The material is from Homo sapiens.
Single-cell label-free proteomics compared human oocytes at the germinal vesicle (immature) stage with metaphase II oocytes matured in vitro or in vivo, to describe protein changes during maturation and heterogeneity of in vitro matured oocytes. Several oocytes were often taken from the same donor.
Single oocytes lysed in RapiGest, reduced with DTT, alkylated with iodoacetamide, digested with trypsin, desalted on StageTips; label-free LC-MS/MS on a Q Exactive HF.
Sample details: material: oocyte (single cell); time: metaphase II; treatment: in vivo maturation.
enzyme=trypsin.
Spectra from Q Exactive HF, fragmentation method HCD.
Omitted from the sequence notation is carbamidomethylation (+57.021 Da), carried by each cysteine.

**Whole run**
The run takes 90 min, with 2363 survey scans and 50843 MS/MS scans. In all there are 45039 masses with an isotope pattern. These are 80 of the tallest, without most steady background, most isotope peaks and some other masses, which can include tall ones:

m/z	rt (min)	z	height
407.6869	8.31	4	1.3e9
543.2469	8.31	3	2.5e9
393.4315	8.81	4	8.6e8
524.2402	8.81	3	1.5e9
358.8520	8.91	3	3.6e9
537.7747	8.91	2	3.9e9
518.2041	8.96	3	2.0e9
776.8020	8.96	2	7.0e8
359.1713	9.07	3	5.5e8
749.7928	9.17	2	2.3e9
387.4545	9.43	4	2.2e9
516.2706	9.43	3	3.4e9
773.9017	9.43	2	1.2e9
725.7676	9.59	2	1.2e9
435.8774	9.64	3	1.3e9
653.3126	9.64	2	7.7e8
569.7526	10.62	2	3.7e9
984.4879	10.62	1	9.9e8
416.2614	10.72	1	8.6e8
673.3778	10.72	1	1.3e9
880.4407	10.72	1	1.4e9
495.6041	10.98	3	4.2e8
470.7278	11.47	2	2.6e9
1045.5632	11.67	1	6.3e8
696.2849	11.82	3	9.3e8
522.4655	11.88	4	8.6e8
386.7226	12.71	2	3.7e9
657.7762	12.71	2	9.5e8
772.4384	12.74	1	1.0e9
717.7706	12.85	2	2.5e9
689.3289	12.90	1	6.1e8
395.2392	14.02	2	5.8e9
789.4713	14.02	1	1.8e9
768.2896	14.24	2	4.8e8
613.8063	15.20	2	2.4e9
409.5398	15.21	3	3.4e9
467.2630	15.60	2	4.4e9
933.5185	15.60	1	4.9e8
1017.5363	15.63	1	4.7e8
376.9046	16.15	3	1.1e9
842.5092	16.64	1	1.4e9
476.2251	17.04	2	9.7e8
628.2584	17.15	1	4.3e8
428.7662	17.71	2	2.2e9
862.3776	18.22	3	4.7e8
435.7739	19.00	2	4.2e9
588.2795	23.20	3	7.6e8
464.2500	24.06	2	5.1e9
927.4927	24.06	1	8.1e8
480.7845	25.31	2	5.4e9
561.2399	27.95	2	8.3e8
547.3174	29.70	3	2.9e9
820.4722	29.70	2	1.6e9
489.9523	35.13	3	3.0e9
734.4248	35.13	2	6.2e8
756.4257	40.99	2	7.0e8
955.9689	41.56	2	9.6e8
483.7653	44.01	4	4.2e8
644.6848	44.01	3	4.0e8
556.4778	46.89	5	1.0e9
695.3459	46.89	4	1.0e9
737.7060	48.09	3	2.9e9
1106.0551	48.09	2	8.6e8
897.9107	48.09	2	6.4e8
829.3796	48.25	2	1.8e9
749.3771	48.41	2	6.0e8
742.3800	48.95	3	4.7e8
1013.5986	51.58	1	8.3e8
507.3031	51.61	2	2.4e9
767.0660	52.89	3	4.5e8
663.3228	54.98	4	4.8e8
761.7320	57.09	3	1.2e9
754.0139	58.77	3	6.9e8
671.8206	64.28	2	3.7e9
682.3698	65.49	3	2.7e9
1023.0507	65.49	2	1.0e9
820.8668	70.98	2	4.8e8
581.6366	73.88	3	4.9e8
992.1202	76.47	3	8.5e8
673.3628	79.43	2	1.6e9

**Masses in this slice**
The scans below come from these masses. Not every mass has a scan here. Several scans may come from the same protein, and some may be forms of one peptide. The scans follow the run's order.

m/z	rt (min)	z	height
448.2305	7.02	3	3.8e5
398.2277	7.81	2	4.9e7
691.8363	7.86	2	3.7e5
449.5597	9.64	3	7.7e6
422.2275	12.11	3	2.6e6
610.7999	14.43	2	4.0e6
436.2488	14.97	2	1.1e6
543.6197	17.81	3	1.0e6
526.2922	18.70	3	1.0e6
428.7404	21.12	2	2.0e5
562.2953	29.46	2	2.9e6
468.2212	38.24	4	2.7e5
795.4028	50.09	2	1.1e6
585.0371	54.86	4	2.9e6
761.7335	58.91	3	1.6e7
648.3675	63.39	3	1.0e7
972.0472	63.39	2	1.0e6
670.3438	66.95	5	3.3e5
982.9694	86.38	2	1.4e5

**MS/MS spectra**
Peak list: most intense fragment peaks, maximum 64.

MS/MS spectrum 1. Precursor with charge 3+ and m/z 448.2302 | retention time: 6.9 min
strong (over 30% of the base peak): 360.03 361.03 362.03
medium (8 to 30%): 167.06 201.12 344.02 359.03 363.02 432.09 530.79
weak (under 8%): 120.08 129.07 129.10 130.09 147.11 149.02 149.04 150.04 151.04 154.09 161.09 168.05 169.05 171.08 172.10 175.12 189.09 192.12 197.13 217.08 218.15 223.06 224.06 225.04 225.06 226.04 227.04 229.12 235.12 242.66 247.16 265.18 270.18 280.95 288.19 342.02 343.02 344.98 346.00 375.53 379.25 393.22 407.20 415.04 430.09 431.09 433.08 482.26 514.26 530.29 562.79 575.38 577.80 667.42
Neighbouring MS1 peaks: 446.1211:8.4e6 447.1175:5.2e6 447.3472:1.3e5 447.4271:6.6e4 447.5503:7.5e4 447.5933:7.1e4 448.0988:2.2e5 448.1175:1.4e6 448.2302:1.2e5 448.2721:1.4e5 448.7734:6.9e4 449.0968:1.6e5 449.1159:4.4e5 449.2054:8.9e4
Identified fragments: no ion series assigned
Proposed sequence: no peptide assigned

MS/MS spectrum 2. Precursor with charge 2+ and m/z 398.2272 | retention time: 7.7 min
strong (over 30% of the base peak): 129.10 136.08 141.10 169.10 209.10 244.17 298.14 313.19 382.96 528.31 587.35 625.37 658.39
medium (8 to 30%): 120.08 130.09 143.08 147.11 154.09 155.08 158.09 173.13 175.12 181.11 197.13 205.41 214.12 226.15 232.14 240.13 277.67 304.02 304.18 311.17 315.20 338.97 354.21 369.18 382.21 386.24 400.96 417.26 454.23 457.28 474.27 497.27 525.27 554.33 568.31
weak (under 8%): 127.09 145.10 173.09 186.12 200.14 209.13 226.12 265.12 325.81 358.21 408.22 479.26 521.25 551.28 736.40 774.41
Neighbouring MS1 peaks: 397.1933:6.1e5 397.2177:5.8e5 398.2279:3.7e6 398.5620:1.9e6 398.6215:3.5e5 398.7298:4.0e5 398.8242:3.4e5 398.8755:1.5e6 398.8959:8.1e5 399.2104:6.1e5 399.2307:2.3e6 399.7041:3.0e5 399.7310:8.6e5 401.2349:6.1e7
Identified fragments: 175.12 = y1, 232.14 = y2, 474.27 = y4, 587.35 = y5, 658.39 = y6, 209.10 = b2, 311.17 = b6++, 158.09 = y1-NH3, 304.18 = b3-H2O, 417.26 = b4-H2O, 181.11 = a2
Proposed sequence: HALLEGR [almost certain]
From: Alpha-2-macroglobulin receptor-associated protein (LRPAP1, P30533)

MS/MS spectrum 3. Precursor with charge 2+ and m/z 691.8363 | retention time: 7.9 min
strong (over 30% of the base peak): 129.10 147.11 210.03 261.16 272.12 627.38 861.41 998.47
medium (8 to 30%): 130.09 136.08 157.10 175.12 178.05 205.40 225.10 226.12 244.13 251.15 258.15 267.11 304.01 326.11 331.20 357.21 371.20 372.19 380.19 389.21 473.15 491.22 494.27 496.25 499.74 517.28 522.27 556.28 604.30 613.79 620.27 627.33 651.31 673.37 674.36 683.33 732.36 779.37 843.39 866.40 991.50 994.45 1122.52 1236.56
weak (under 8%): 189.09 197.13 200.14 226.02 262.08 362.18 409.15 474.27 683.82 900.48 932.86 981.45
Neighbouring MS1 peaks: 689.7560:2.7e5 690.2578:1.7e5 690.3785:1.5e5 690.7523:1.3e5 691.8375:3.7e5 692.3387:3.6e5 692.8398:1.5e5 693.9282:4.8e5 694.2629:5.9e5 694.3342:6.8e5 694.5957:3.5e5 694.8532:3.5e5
Identified fragments: 147.11 = y1, 261.16 = y2, 389.21 = y3, 517.28 = y4, 604.30 = y5, 732.36 = y6, 861.41 = y7, 998.47 = y8, 499.74 = y8++, 556.28 = y9++, 613.79 = y10++, 157.10 = b2, 272.12 = b3, 522.27 = b5, 651.31 = b6, 779.37 = b7, 866.40 = b8, 994.45 = b9, 1122.52 = b10, 1236.56 = b11, 130.09 = y1-NH3, 371.20 = y3-H2O, 372.19 = y3-NH3, 843.39 = y7-H2O, 491.22 = y8-NH3++, 129.10 = a2, 244.13 = a3, 683.33 = precursor-NH3++, 251.15 = internal LH, 267.11 = internal HE, 362.18 = internal LHE-H2O, 380.19 = internal LHE
Proposed sequence: GVDLHEQSQQNK [almost certain]
From: Ras-related protein Rab-5B (RAB5B, P61020)

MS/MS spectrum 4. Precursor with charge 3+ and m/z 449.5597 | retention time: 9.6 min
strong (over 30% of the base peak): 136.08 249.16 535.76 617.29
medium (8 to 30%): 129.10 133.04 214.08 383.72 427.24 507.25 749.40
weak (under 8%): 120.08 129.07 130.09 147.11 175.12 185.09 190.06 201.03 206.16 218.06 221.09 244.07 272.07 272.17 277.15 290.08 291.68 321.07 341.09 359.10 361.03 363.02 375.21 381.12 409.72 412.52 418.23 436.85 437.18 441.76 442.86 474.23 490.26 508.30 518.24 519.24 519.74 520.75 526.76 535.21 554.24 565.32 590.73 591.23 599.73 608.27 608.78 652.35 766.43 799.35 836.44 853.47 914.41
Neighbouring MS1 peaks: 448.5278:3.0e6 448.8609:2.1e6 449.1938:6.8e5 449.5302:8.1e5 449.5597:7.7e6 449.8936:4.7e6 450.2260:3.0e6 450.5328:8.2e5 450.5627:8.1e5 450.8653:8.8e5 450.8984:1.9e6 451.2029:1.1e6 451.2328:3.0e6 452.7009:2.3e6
Identified fragments: 175.12 = y1, 272.17 = y2, 291.68 = y5++, 766.43 = y7, 383.72 = y7++, 853.47 = y8, 427.24 = y8++, 507.25 = y9++, 535.76 = y10++, 617.29 = y11++, 277.15 = b2, 508.30 = y4-NH3, 565.32 = y5-NH3, 652.35 = y6-NH3, 749.40 = y7-NH3, 375.21 = y7-NH3++, 836.44 = y8-NH3, 418.23 = y8-H2O++, 526.76 = y10-H2O++, 608.78 = y11-NH3++, 249.16 = a2, 185.09 = internal SP, 190.06 = internal GC-CO, 218.06 = internal GC, 221.09 = internal YG, 381.12 = internal YGC, 133.04 = immonium C(cam), 136.08 = immonium Y
Proposed sequence: LYGCSPSGPRPR [almost certain]
From: Astacin-like metalloendopeptidase (ASTL, Q6HA08)

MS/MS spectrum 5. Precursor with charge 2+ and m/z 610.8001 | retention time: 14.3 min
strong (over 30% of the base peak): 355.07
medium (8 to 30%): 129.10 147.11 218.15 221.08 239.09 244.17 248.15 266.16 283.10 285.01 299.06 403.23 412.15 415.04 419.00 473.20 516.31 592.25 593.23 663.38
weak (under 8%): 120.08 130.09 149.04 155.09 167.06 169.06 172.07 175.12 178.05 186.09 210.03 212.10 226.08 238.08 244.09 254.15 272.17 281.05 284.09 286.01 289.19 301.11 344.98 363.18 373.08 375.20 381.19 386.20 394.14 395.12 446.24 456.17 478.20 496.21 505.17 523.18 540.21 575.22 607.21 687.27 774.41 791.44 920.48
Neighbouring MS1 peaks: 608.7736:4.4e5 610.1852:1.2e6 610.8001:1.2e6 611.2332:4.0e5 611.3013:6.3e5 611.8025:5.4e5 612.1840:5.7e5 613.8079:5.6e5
Identified fragments: 147.11 = y1, 218.15 = y2, 289.19 = y3, 403.23 = y4, 516.31 = y5, 663.38 = y6, 791.44 = y7, 920.48 = y8, 301.11 = b3, 129.10 = y1-H2O, 130.09 = y1-NH3, 386.20 = y4-NH3, 774.41 = y7-NH3, 169.06 = b2-H2O, 283.10 = b3-H2O, 284.09 = b3-NH3, 412.15 = b4-H2O, 540.21 = b5-H2O, 687.27 = b6-H2O, 375.20 = internal FIN, 446.24 = internal FINA, 120.08 = immonium F
Proposed sequence: EGNEQFINAAK [almost certain]
From: Trypsin (P00761, Sus scrofa) (or a close relative), a common contaminant

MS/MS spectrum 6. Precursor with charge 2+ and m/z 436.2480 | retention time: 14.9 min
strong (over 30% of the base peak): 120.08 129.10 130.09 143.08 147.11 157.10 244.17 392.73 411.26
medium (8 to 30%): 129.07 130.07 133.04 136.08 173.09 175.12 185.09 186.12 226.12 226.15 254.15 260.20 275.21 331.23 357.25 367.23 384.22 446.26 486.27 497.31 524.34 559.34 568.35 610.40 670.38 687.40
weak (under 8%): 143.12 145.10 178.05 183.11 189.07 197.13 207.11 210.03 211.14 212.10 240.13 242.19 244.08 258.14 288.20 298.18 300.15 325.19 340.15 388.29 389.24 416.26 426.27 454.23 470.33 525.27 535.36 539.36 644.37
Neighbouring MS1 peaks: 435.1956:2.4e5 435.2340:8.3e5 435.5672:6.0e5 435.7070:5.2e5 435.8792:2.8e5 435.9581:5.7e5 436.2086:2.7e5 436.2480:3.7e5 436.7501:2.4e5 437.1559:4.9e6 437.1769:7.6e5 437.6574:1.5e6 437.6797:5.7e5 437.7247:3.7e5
Identified fragments: 147.11 = y1, 260.20 = y2, 331.23 = y3, 446.26 = y4, 559.34 = y5, 687.40 = y6, 392.73 = y7++, 185.09 = b2, 129.10 = y1-H2O, 130.09 = y1-NH3, 242.19 = y2-H2O, 670.38 = y6-NH3, 384.22 = y7-NH3++, 157.10 = a2, 300.15 = internal LDA, 454.23 = internal PQLD, 525.27 = internal PQLDA
Proposed sequence: SPQLDALK [almost certain]
From: Endoplasmic reticulum metallopeptidase 1 (ERMP1, Q7Z2K6)

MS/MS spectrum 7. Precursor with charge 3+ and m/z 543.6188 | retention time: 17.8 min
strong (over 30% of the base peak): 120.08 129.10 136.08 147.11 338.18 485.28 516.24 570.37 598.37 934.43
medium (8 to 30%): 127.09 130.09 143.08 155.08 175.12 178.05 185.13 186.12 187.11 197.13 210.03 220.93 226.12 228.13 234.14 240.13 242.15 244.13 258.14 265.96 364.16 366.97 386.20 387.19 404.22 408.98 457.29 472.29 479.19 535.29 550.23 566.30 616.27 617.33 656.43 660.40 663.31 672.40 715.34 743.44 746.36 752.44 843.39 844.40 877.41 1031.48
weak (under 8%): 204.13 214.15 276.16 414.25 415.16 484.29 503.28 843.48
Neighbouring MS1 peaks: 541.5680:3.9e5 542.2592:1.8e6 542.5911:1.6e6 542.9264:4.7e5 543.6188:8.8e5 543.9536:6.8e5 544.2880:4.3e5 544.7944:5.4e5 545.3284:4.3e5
Identified fragments: 147.11 = y1, 276.16 = y2, 404.22 = y3, 503.28 = y4, 617.33 = y5, 746.36 = y6, 877.41 = y7, 934.43 = y8, 1031.48 = y9, 516.24 = y9++, 414.25 = b4, 485.28 = b5, 598.37 = b6, 752.44 = b8, 129.10 = y1-H2O, 130.09 = y1-NH3, 258.14 = y2-H2O, 386.20 = y3-H2O, 387.19 = y3-NH3, 120.08 = b2-NH3++, 457.29 = a5, 570.37 = a6, 127.09 = internal PG-CO, 155.08 = internal PG, 185.13 = internal AL, 228.13 = internal VQ, 415.16 = internal PGME
Proposed sequence: RVASALPGMENVQEK [almost certain]
From: Ras-related protein Rab-6B (RAB6B, Q9NRW1)

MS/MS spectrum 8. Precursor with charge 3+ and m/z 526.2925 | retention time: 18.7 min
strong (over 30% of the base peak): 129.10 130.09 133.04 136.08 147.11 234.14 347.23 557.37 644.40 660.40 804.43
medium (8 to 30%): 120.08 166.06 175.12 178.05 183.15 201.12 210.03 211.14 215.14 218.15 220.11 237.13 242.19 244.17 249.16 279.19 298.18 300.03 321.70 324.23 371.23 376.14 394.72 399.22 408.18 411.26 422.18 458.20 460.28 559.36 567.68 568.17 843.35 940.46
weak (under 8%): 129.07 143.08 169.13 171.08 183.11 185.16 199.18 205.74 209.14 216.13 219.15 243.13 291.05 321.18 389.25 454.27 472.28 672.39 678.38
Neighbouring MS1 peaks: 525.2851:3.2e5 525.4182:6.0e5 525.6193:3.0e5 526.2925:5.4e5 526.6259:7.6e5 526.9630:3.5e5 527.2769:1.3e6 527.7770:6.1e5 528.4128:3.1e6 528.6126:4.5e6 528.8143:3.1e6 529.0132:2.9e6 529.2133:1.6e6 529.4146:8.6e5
Identified fragments: 147.11 = y1, 234.14 = y2, 347.23 = y3, 557.37 = y5, 279.19 = y5++, 644.40 = y6, 804.43 = y7, 242.19 = b2, 371.23 = b3, 672.39 = b6, 129.10 = y1-H2O, 130.09 = y1-NH3, 216.13 = y2-H2O, 298.18 = internal SPI, 324.23 = internal PII, 411.26 = internal SPII, 472.28 = internal KELT, 133.04 = immonium C(cam)
Proposed sequence: IKELTSTCSPIISK [highly likely]
From: Heat shock 70 kDa protein 4 (HSPA4, P34932)

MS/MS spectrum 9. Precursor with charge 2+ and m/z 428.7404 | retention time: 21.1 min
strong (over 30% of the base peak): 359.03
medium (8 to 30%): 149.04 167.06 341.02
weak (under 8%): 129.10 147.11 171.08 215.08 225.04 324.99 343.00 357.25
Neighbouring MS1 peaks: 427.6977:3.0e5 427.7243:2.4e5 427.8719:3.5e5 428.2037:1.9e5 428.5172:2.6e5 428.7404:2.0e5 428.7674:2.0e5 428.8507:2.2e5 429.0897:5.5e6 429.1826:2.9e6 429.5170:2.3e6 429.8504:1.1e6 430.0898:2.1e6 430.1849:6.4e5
Identified fragments: 147.11 = y1, 357.25 = y3, 129.10 = y1-H2O
Proposed sequence: MPDRPIK [less likely]
From: T-cell activation inhibitor, mitochondrial (TCAIM, Q8N3R3), if the peptide is right

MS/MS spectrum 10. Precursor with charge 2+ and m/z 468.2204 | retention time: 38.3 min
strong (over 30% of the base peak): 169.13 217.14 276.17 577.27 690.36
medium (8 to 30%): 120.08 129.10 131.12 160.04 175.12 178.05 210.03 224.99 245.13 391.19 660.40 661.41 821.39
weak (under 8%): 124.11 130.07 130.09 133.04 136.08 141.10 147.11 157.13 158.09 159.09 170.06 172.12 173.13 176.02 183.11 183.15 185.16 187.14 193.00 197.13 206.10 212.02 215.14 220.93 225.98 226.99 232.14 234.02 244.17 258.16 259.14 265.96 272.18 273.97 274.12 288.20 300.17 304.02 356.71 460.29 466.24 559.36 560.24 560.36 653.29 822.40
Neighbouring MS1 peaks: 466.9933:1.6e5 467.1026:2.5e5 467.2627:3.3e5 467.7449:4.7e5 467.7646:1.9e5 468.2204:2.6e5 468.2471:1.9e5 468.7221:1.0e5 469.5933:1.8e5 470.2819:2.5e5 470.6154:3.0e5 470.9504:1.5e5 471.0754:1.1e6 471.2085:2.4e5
Identified fragments: no ion series assigned
Proposed sequence: not identified

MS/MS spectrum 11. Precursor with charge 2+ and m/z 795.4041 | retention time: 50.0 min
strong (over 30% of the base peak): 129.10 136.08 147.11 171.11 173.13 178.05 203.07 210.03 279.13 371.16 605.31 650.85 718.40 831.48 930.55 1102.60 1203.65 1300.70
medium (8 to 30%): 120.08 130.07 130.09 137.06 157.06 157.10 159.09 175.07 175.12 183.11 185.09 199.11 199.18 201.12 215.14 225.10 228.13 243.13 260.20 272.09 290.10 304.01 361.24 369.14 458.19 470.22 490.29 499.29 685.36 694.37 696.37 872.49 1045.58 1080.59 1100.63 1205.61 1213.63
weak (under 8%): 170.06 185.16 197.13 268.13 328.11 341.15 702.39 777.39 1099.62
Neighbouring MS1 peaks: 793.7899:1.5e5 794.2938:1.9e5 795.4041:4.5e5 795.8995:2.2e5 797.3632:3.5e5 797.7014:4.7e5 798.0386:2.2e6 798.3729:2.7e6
Identified fragments: 147.11 = y1, 260.20 = y2, 361.24 = y3, 490.29 = y4, 605.31 = y5, 718.40 = y6, 831.48 = y7, 930.55 = y8, 1045.58 = y9, 1102.60 = y10, 1203.65 = y11, 1300.70 = y12, 650.85 = y12++, 694.37 = y13++, 203.07 = b2, 290.10 = b3, 129.10 = y1-H2O, 130.09 = y1-NH3, 685.36 = y13-H2O++, 272.09 = b3-H2O, 369.14 = b4-H2O, 175.07 = a2, 157.10 = internal SP-CO, 171.11 = internal PT-CO, 185.09 = internal SP, 197.13 = internal TL-H2O, 199.11 = internal PT, 215.14 = internal TL, 371.16 = internal PTGD, 470.22 = internal PTGDV
Proposed sequence: SDSPTGDVLLDETLK [almost certain]
From: Golgi phosphoprotein 3-like (GOLPH3L, Q9H4A5)

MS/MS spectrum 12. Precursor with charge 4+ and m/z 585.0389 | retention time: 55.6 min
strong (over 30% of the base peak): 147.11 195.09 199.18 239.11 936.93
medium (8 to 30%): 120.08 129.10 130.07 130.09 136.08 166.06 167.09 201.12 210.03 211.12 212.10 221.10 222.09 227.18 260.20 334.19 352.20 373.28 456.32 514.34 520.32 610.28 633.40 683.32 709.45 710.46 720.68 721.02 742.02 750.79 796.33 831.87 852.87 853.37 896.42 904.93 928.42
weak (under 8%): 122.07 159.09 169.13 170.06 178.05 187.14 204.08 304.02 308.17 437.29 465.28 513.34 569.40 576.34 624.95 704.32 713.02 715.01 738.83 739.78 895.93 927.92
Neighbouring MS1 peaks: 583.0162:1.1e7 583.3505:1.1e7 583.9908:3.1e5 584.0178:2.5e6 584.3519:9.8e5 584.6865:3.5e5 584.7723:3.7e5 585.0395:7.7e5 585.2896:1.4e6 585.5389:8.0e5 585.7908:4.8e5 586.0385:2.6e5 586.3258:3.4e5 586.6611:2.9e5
Identified fragments: 147.11 = y1, 260.20 = y2, 373.28 = y3, 187.14 = y3++, 520.32 = y4, 633.40 = y5, 936.93 = y16++, 704.32 = y18+++, 742.02 = y19+++, 227.18 = b2, 465.28 = b4, 852.87 = b15++, 129.10 = y1-H2O, 130.09 = y1-NH3, 456.32 = y4-CH4SO, 569.40 = y5-CH4SO, 904.93 = y16-CH4SO++, 927.92 = y16-H2O++, 928.42 = y16-NH3++, 199.18 = a2, 437.29 = a4, 334.19 = internal ITH-H2O, 352.20 = internal ITH, 120.08 = immonium F, 853.37 = b15++ 13C
Proposed sequence: IITHPNFNGNTLDNDIM[Oxidation]LIK + a potassium ion in place of a proton (+37.956 Da) (site open) [about even]
From: Trypsin (P00761, Sus scrofa), a common contaminant, if the peptide is right

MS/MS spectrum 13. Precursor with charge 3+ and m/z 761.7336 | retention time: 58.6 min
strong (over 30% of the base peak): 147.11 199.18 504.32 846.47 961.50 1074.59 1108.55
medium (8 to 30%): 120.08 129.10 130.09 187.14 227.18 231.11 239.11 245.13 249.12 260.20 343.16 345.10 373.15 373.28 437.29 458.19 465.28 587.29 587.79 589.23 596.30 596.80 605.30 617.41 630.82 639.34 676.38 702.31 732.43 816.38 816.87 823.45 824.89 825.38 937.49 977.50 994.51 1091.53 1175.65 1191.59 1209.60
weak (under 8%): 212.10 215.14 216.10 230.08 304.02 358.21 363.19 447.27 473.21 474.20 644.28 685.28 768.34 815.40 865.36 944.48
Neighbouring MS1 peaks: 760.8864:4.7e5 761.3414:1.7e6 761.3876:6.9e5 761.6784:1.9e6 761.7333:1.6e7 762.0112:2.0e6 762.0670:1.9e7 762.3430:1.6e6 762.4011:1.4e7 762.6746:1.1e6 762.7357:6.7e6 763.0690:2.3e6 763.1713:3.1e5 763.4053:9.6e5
Identified fragments: 147.11 = y1, 260.20 = y2, 373.28 = y3, 187.14 = y3++, 504.32 = y4, 617.41 = y5, 732.43 = y6, 846.47 = y7, 961.50 = y8, 1074.59 = y9, 227.18 = b2, 465.28 = b4, 676.38 = b6, 823.45 = b7, 937.49 = b8, 994.51 = b9, 1108.55 = b10, 1209.60 = b11, 605.30 = b11++, 129.10 = y1-H2O, 130.09 = y1-NH3, 944.48 = y8-NH3, 447.27 = b4-H2O, 1091.53 = b10-NH3, 1191.59 = b11-H2O, 596.30 = b11-H2O++, 596.80 = b11-NH3++, 824.89 = b15-H2O++, 825.38 = b15-NH3++, 199.18 = a2, 437.29 = a4, 212.10 = internal PN, 215.14 = internal IT, 216.10 = internal NT, 230.08 = internal DN, 239.11 = internal TH, 245.13 = internal IM, 343.16 = internal LDN, 345.10 = internal DND, 358.21 = internal IML, 458.19 = internal LDND, 474.20 = internal NDIM, 644.28 = internal PNFNGN, 120.08 = immonium F
Proposed sequence: IITHPNFNGNTLDNDIMLIK [almost certain]
From: Trypsin (P00761, Sus scrofa), a common contaminant

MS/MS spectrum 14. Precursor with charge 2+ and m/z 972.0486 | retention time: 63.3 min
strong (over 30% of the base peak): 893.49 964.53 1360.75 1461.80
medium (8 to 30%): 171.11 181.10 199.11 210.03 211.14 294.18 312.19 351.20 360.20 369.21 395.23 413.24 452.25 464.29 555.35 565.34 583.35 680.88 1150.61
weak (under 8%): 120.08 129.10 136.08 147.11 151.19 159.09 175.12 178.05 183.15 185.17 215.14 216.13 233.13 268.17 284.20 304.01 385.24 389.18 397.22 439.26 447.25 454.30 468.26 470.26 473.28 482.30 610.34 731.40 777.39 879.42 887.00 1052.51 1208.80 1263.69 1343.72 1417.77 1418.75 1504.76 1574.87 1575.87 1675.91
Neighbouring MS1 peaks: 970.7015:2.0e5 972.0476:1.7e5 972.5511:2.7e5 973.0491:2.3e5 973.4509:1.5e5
Identified fragments: 175.12 = y1, 360.20 = y3, 473.28 = y4, 610.34 = y5, 893.49 = y8, 964.53 = y9, 1150.61 = y10, 1263.69 = y11, 1360.75 = y12, 680.88 = y12++, 1461.80 = y13, 731.40 = y13++, 1574.87 = y14, 1675.91 = y15, 887.00 = y16++, 171.11 = b2, 268.17 = b3, 369.21 = b4, 482.30 = b5, 583.35 = b6, 1343.72 = y12-NH3, 351.20 = b4-H2O, 464.29 = b5-H2O, 565.34 = b6-H2O, 454.30 = a5, 555.35 = a6, 181.10 = internal PT-H2O, 183.15 = internal LP-CO, 199.11 = internal PT, 211.14 = internal LP, 215.14 = internal TI, 294.18 = internal LPT-H2O, 312.19 = internal LPT, 397.22 = internal PLW, 413.24 = internal PTIT, 468.26 = internal PLWA, 159.09 = immonium W, 1575.87 = y14 13C
Proposed sequence: GLPTITPLWAPSVHIGQR [almost certain]
From: Astacin-like metalloendopeptidase (ASTL, Q6HA08)

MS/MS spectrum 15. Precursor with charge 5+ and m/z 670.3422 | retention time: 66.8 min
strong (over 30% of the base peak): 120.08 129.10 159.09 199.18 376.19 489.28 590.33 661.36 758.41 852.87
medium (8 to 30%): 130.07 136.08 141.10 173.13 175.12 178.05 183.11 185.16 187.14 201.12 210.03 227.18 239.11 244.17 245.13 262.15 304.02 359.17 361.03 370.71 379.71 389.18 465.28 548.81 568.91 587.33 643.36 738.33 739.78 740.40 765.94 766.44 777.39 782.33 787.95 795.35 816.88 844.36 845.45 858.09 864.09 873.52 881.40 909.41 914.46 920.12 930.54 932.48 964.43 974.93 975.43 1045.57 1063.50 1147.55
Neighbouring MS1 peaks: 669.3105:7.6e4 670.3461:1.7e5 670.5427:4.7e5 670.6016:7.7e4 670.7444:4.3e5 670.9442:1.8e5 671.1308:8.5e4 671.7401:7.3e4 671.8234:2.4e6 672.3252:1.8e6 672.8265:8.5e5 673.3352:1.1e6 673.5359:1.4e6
Identified fragments: 175.12 = y1, 262.15 = y2, 376.19 = y3, 489.28 = y4, 590.33 = y5, 661.36 = y6, 758.41 = y7, 379.71 = y7++, 845.45 = y8, 932.48 = y9, 1045.57 = y10, 587.33 = y11++, 765.94 = y14++, 227.18 = b2, 465.28 = b4, 738.33 = b13++, 795.35 = b14++, 852.87 = b15++, 909.41 = b16++, 974.93 = b17++, 864.09 = b23+++, 920.12 = b25+++, 359.17 = y3-NH3, 643.36 = y6-H2O, 740.40 = y7-H2O, 370.71 = y7-H2O++, 914.46 = y9-H2O, 844.36 = b15-NH3++, 199.18 = a2, 173.13 = internal LS-CO, 183.11 = internal LS-H2O, 201.12 = internal LS, 239.11 = internal TH, 245.13 = internal IM, 120.08 = immonium F, 766.44 = y14++ 13C, 975.43 = b17++ 13C
Proposed sequence: IITHPNFNGNTLDNDIMLIKLSSPATLNSR + a calcium ion in place of two protons (+37.947 Da) (site open) [highly likely]
From: Trypsin (P00761, Sus scrofa), a common contaminant

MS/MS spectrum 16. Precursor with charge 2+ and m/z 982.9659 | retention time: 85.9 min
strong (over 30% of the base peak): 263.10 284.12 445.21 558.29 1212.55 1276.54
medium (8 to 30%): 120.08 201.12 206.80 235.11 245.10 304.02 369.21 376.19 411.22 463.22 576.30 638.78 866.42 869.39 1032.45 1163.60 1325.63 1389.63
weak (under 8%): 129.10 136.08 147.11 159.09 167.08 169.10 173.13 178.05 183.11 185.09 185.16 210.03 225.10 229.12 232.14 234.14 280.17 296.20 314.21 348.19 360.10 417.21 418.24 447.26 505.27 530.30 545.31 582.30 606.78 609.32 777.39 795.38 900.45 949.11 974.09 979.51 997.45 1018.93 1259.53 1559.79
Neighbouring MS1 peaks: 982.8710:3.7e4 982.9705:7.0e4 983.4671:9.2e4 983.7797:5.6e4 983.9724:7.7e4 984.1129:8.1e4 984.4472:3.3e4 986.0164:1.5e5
Identified fragments: 232.14 = y2, 418.24 = y4, 505.27 = y5, 869.39 = y8, 1032.45 = y9, 1276.54 = y11, 638.78 = y11++, 1389.63 = y12, 263.10 = b2, 376.19 = b3, 463.22 = b4, 576.30 = b5, 1212.55 = y11-CH4SO, 1259.53 = y11-NH3, 606.78 = y11-CH4SO++, 1325.63 = y12-CH4SO, 445.21 = b4-H2O, 558.29 = b5-H2O, 235.11 = a2, 348.19 = a3, 173.13 = internal IS-CO, 183.11 = internal IS-H2O, 201.12 = internal IS, 245.10 = internal PM[Oxidation], 296.20 = internal ISI-H2O, 314.21 = internal ISI, 120.08 = immonium F, 136.08 = immonium Y
Proposed sequence: DFISIIPM[Oxidation]YGCFSSVGR [almost certain]
From: Astacin-like metalloendopeptidase (ASTL, Q6HA08)

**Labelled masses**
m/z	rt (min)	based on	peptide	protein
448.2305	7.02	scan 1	unknown	-
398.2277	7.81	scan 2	HALLEGR	LRPAP1
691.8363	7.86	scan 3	GVDLHEQSQQNK	RAB5B
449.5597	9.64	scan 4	LYGCSPSGPRPR	ASTL
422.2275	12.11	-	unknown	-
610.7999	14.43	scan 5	EGNEQFINAAK	Trypsin (P00761) of Sus scrofa (or a close relative), a contaminant
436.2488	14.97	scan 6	SPQLDALK	ERMP1
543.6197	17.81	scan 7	RVASALPGMENVQEK	RAB6B
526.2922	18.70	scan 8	IKELTSTCSPIISK	HSPA4
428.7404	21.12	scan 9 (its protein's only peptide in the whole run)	MPDRPIK (only a guess)	TCAIM, if the peptide is right (rests on one peptide)
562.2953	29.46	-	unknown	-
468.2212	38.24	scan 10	unknown	-
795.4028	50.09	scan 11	SDSPTGDVLLDETLK	GOLPH3L
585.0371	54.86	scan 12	IITHPNFNGNTLDNDIM[Oxidation]LIK with a potassium ion in place of a proton (+37.956 Da); the site is not settled (only a guess)	Trypsin (P00761) of Sus scrofa, a contaminant, if the peptide is right
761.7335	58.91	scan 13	IITHPNFNGNTLDNDIMLIK	Trypsin (P00761) of Sus scrofa, a contaminant
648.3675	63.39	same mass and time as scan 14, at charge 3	GLPTITPLWAPSVHIGQR	ASTL
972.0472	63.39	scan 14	GLPTITPLWAPSVHIGQR	ASTL
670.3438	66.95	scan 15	IITHPNFNGNTLDNDIMLIKLSSPATLNSR with a calcium ion in place of two protons (+37.947 Da) (unlocalised)	Trypsin (P00761) of Sus scrofa, a contaminant
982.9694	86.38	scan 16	DFISIIPM[Oxidation]YGCFSSVGR	ASTL

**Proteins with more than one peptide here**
- Scans 4, 14 and 16: 3 peptides of Astacin-like metalloendopeptidase (ASTL, Q6HA08). These scans cover residues 143-159, 247-264 and 278-289 of its 431 residues.
- Scans 5, 13 and 15: 3 peptides of Trypsin (P00761, Sus scrofa), a common contaminant. These scans cover residues 67-107 of its 231 residues. 1 of the peptides could also come from a close relative. Scan 12 may belong here too.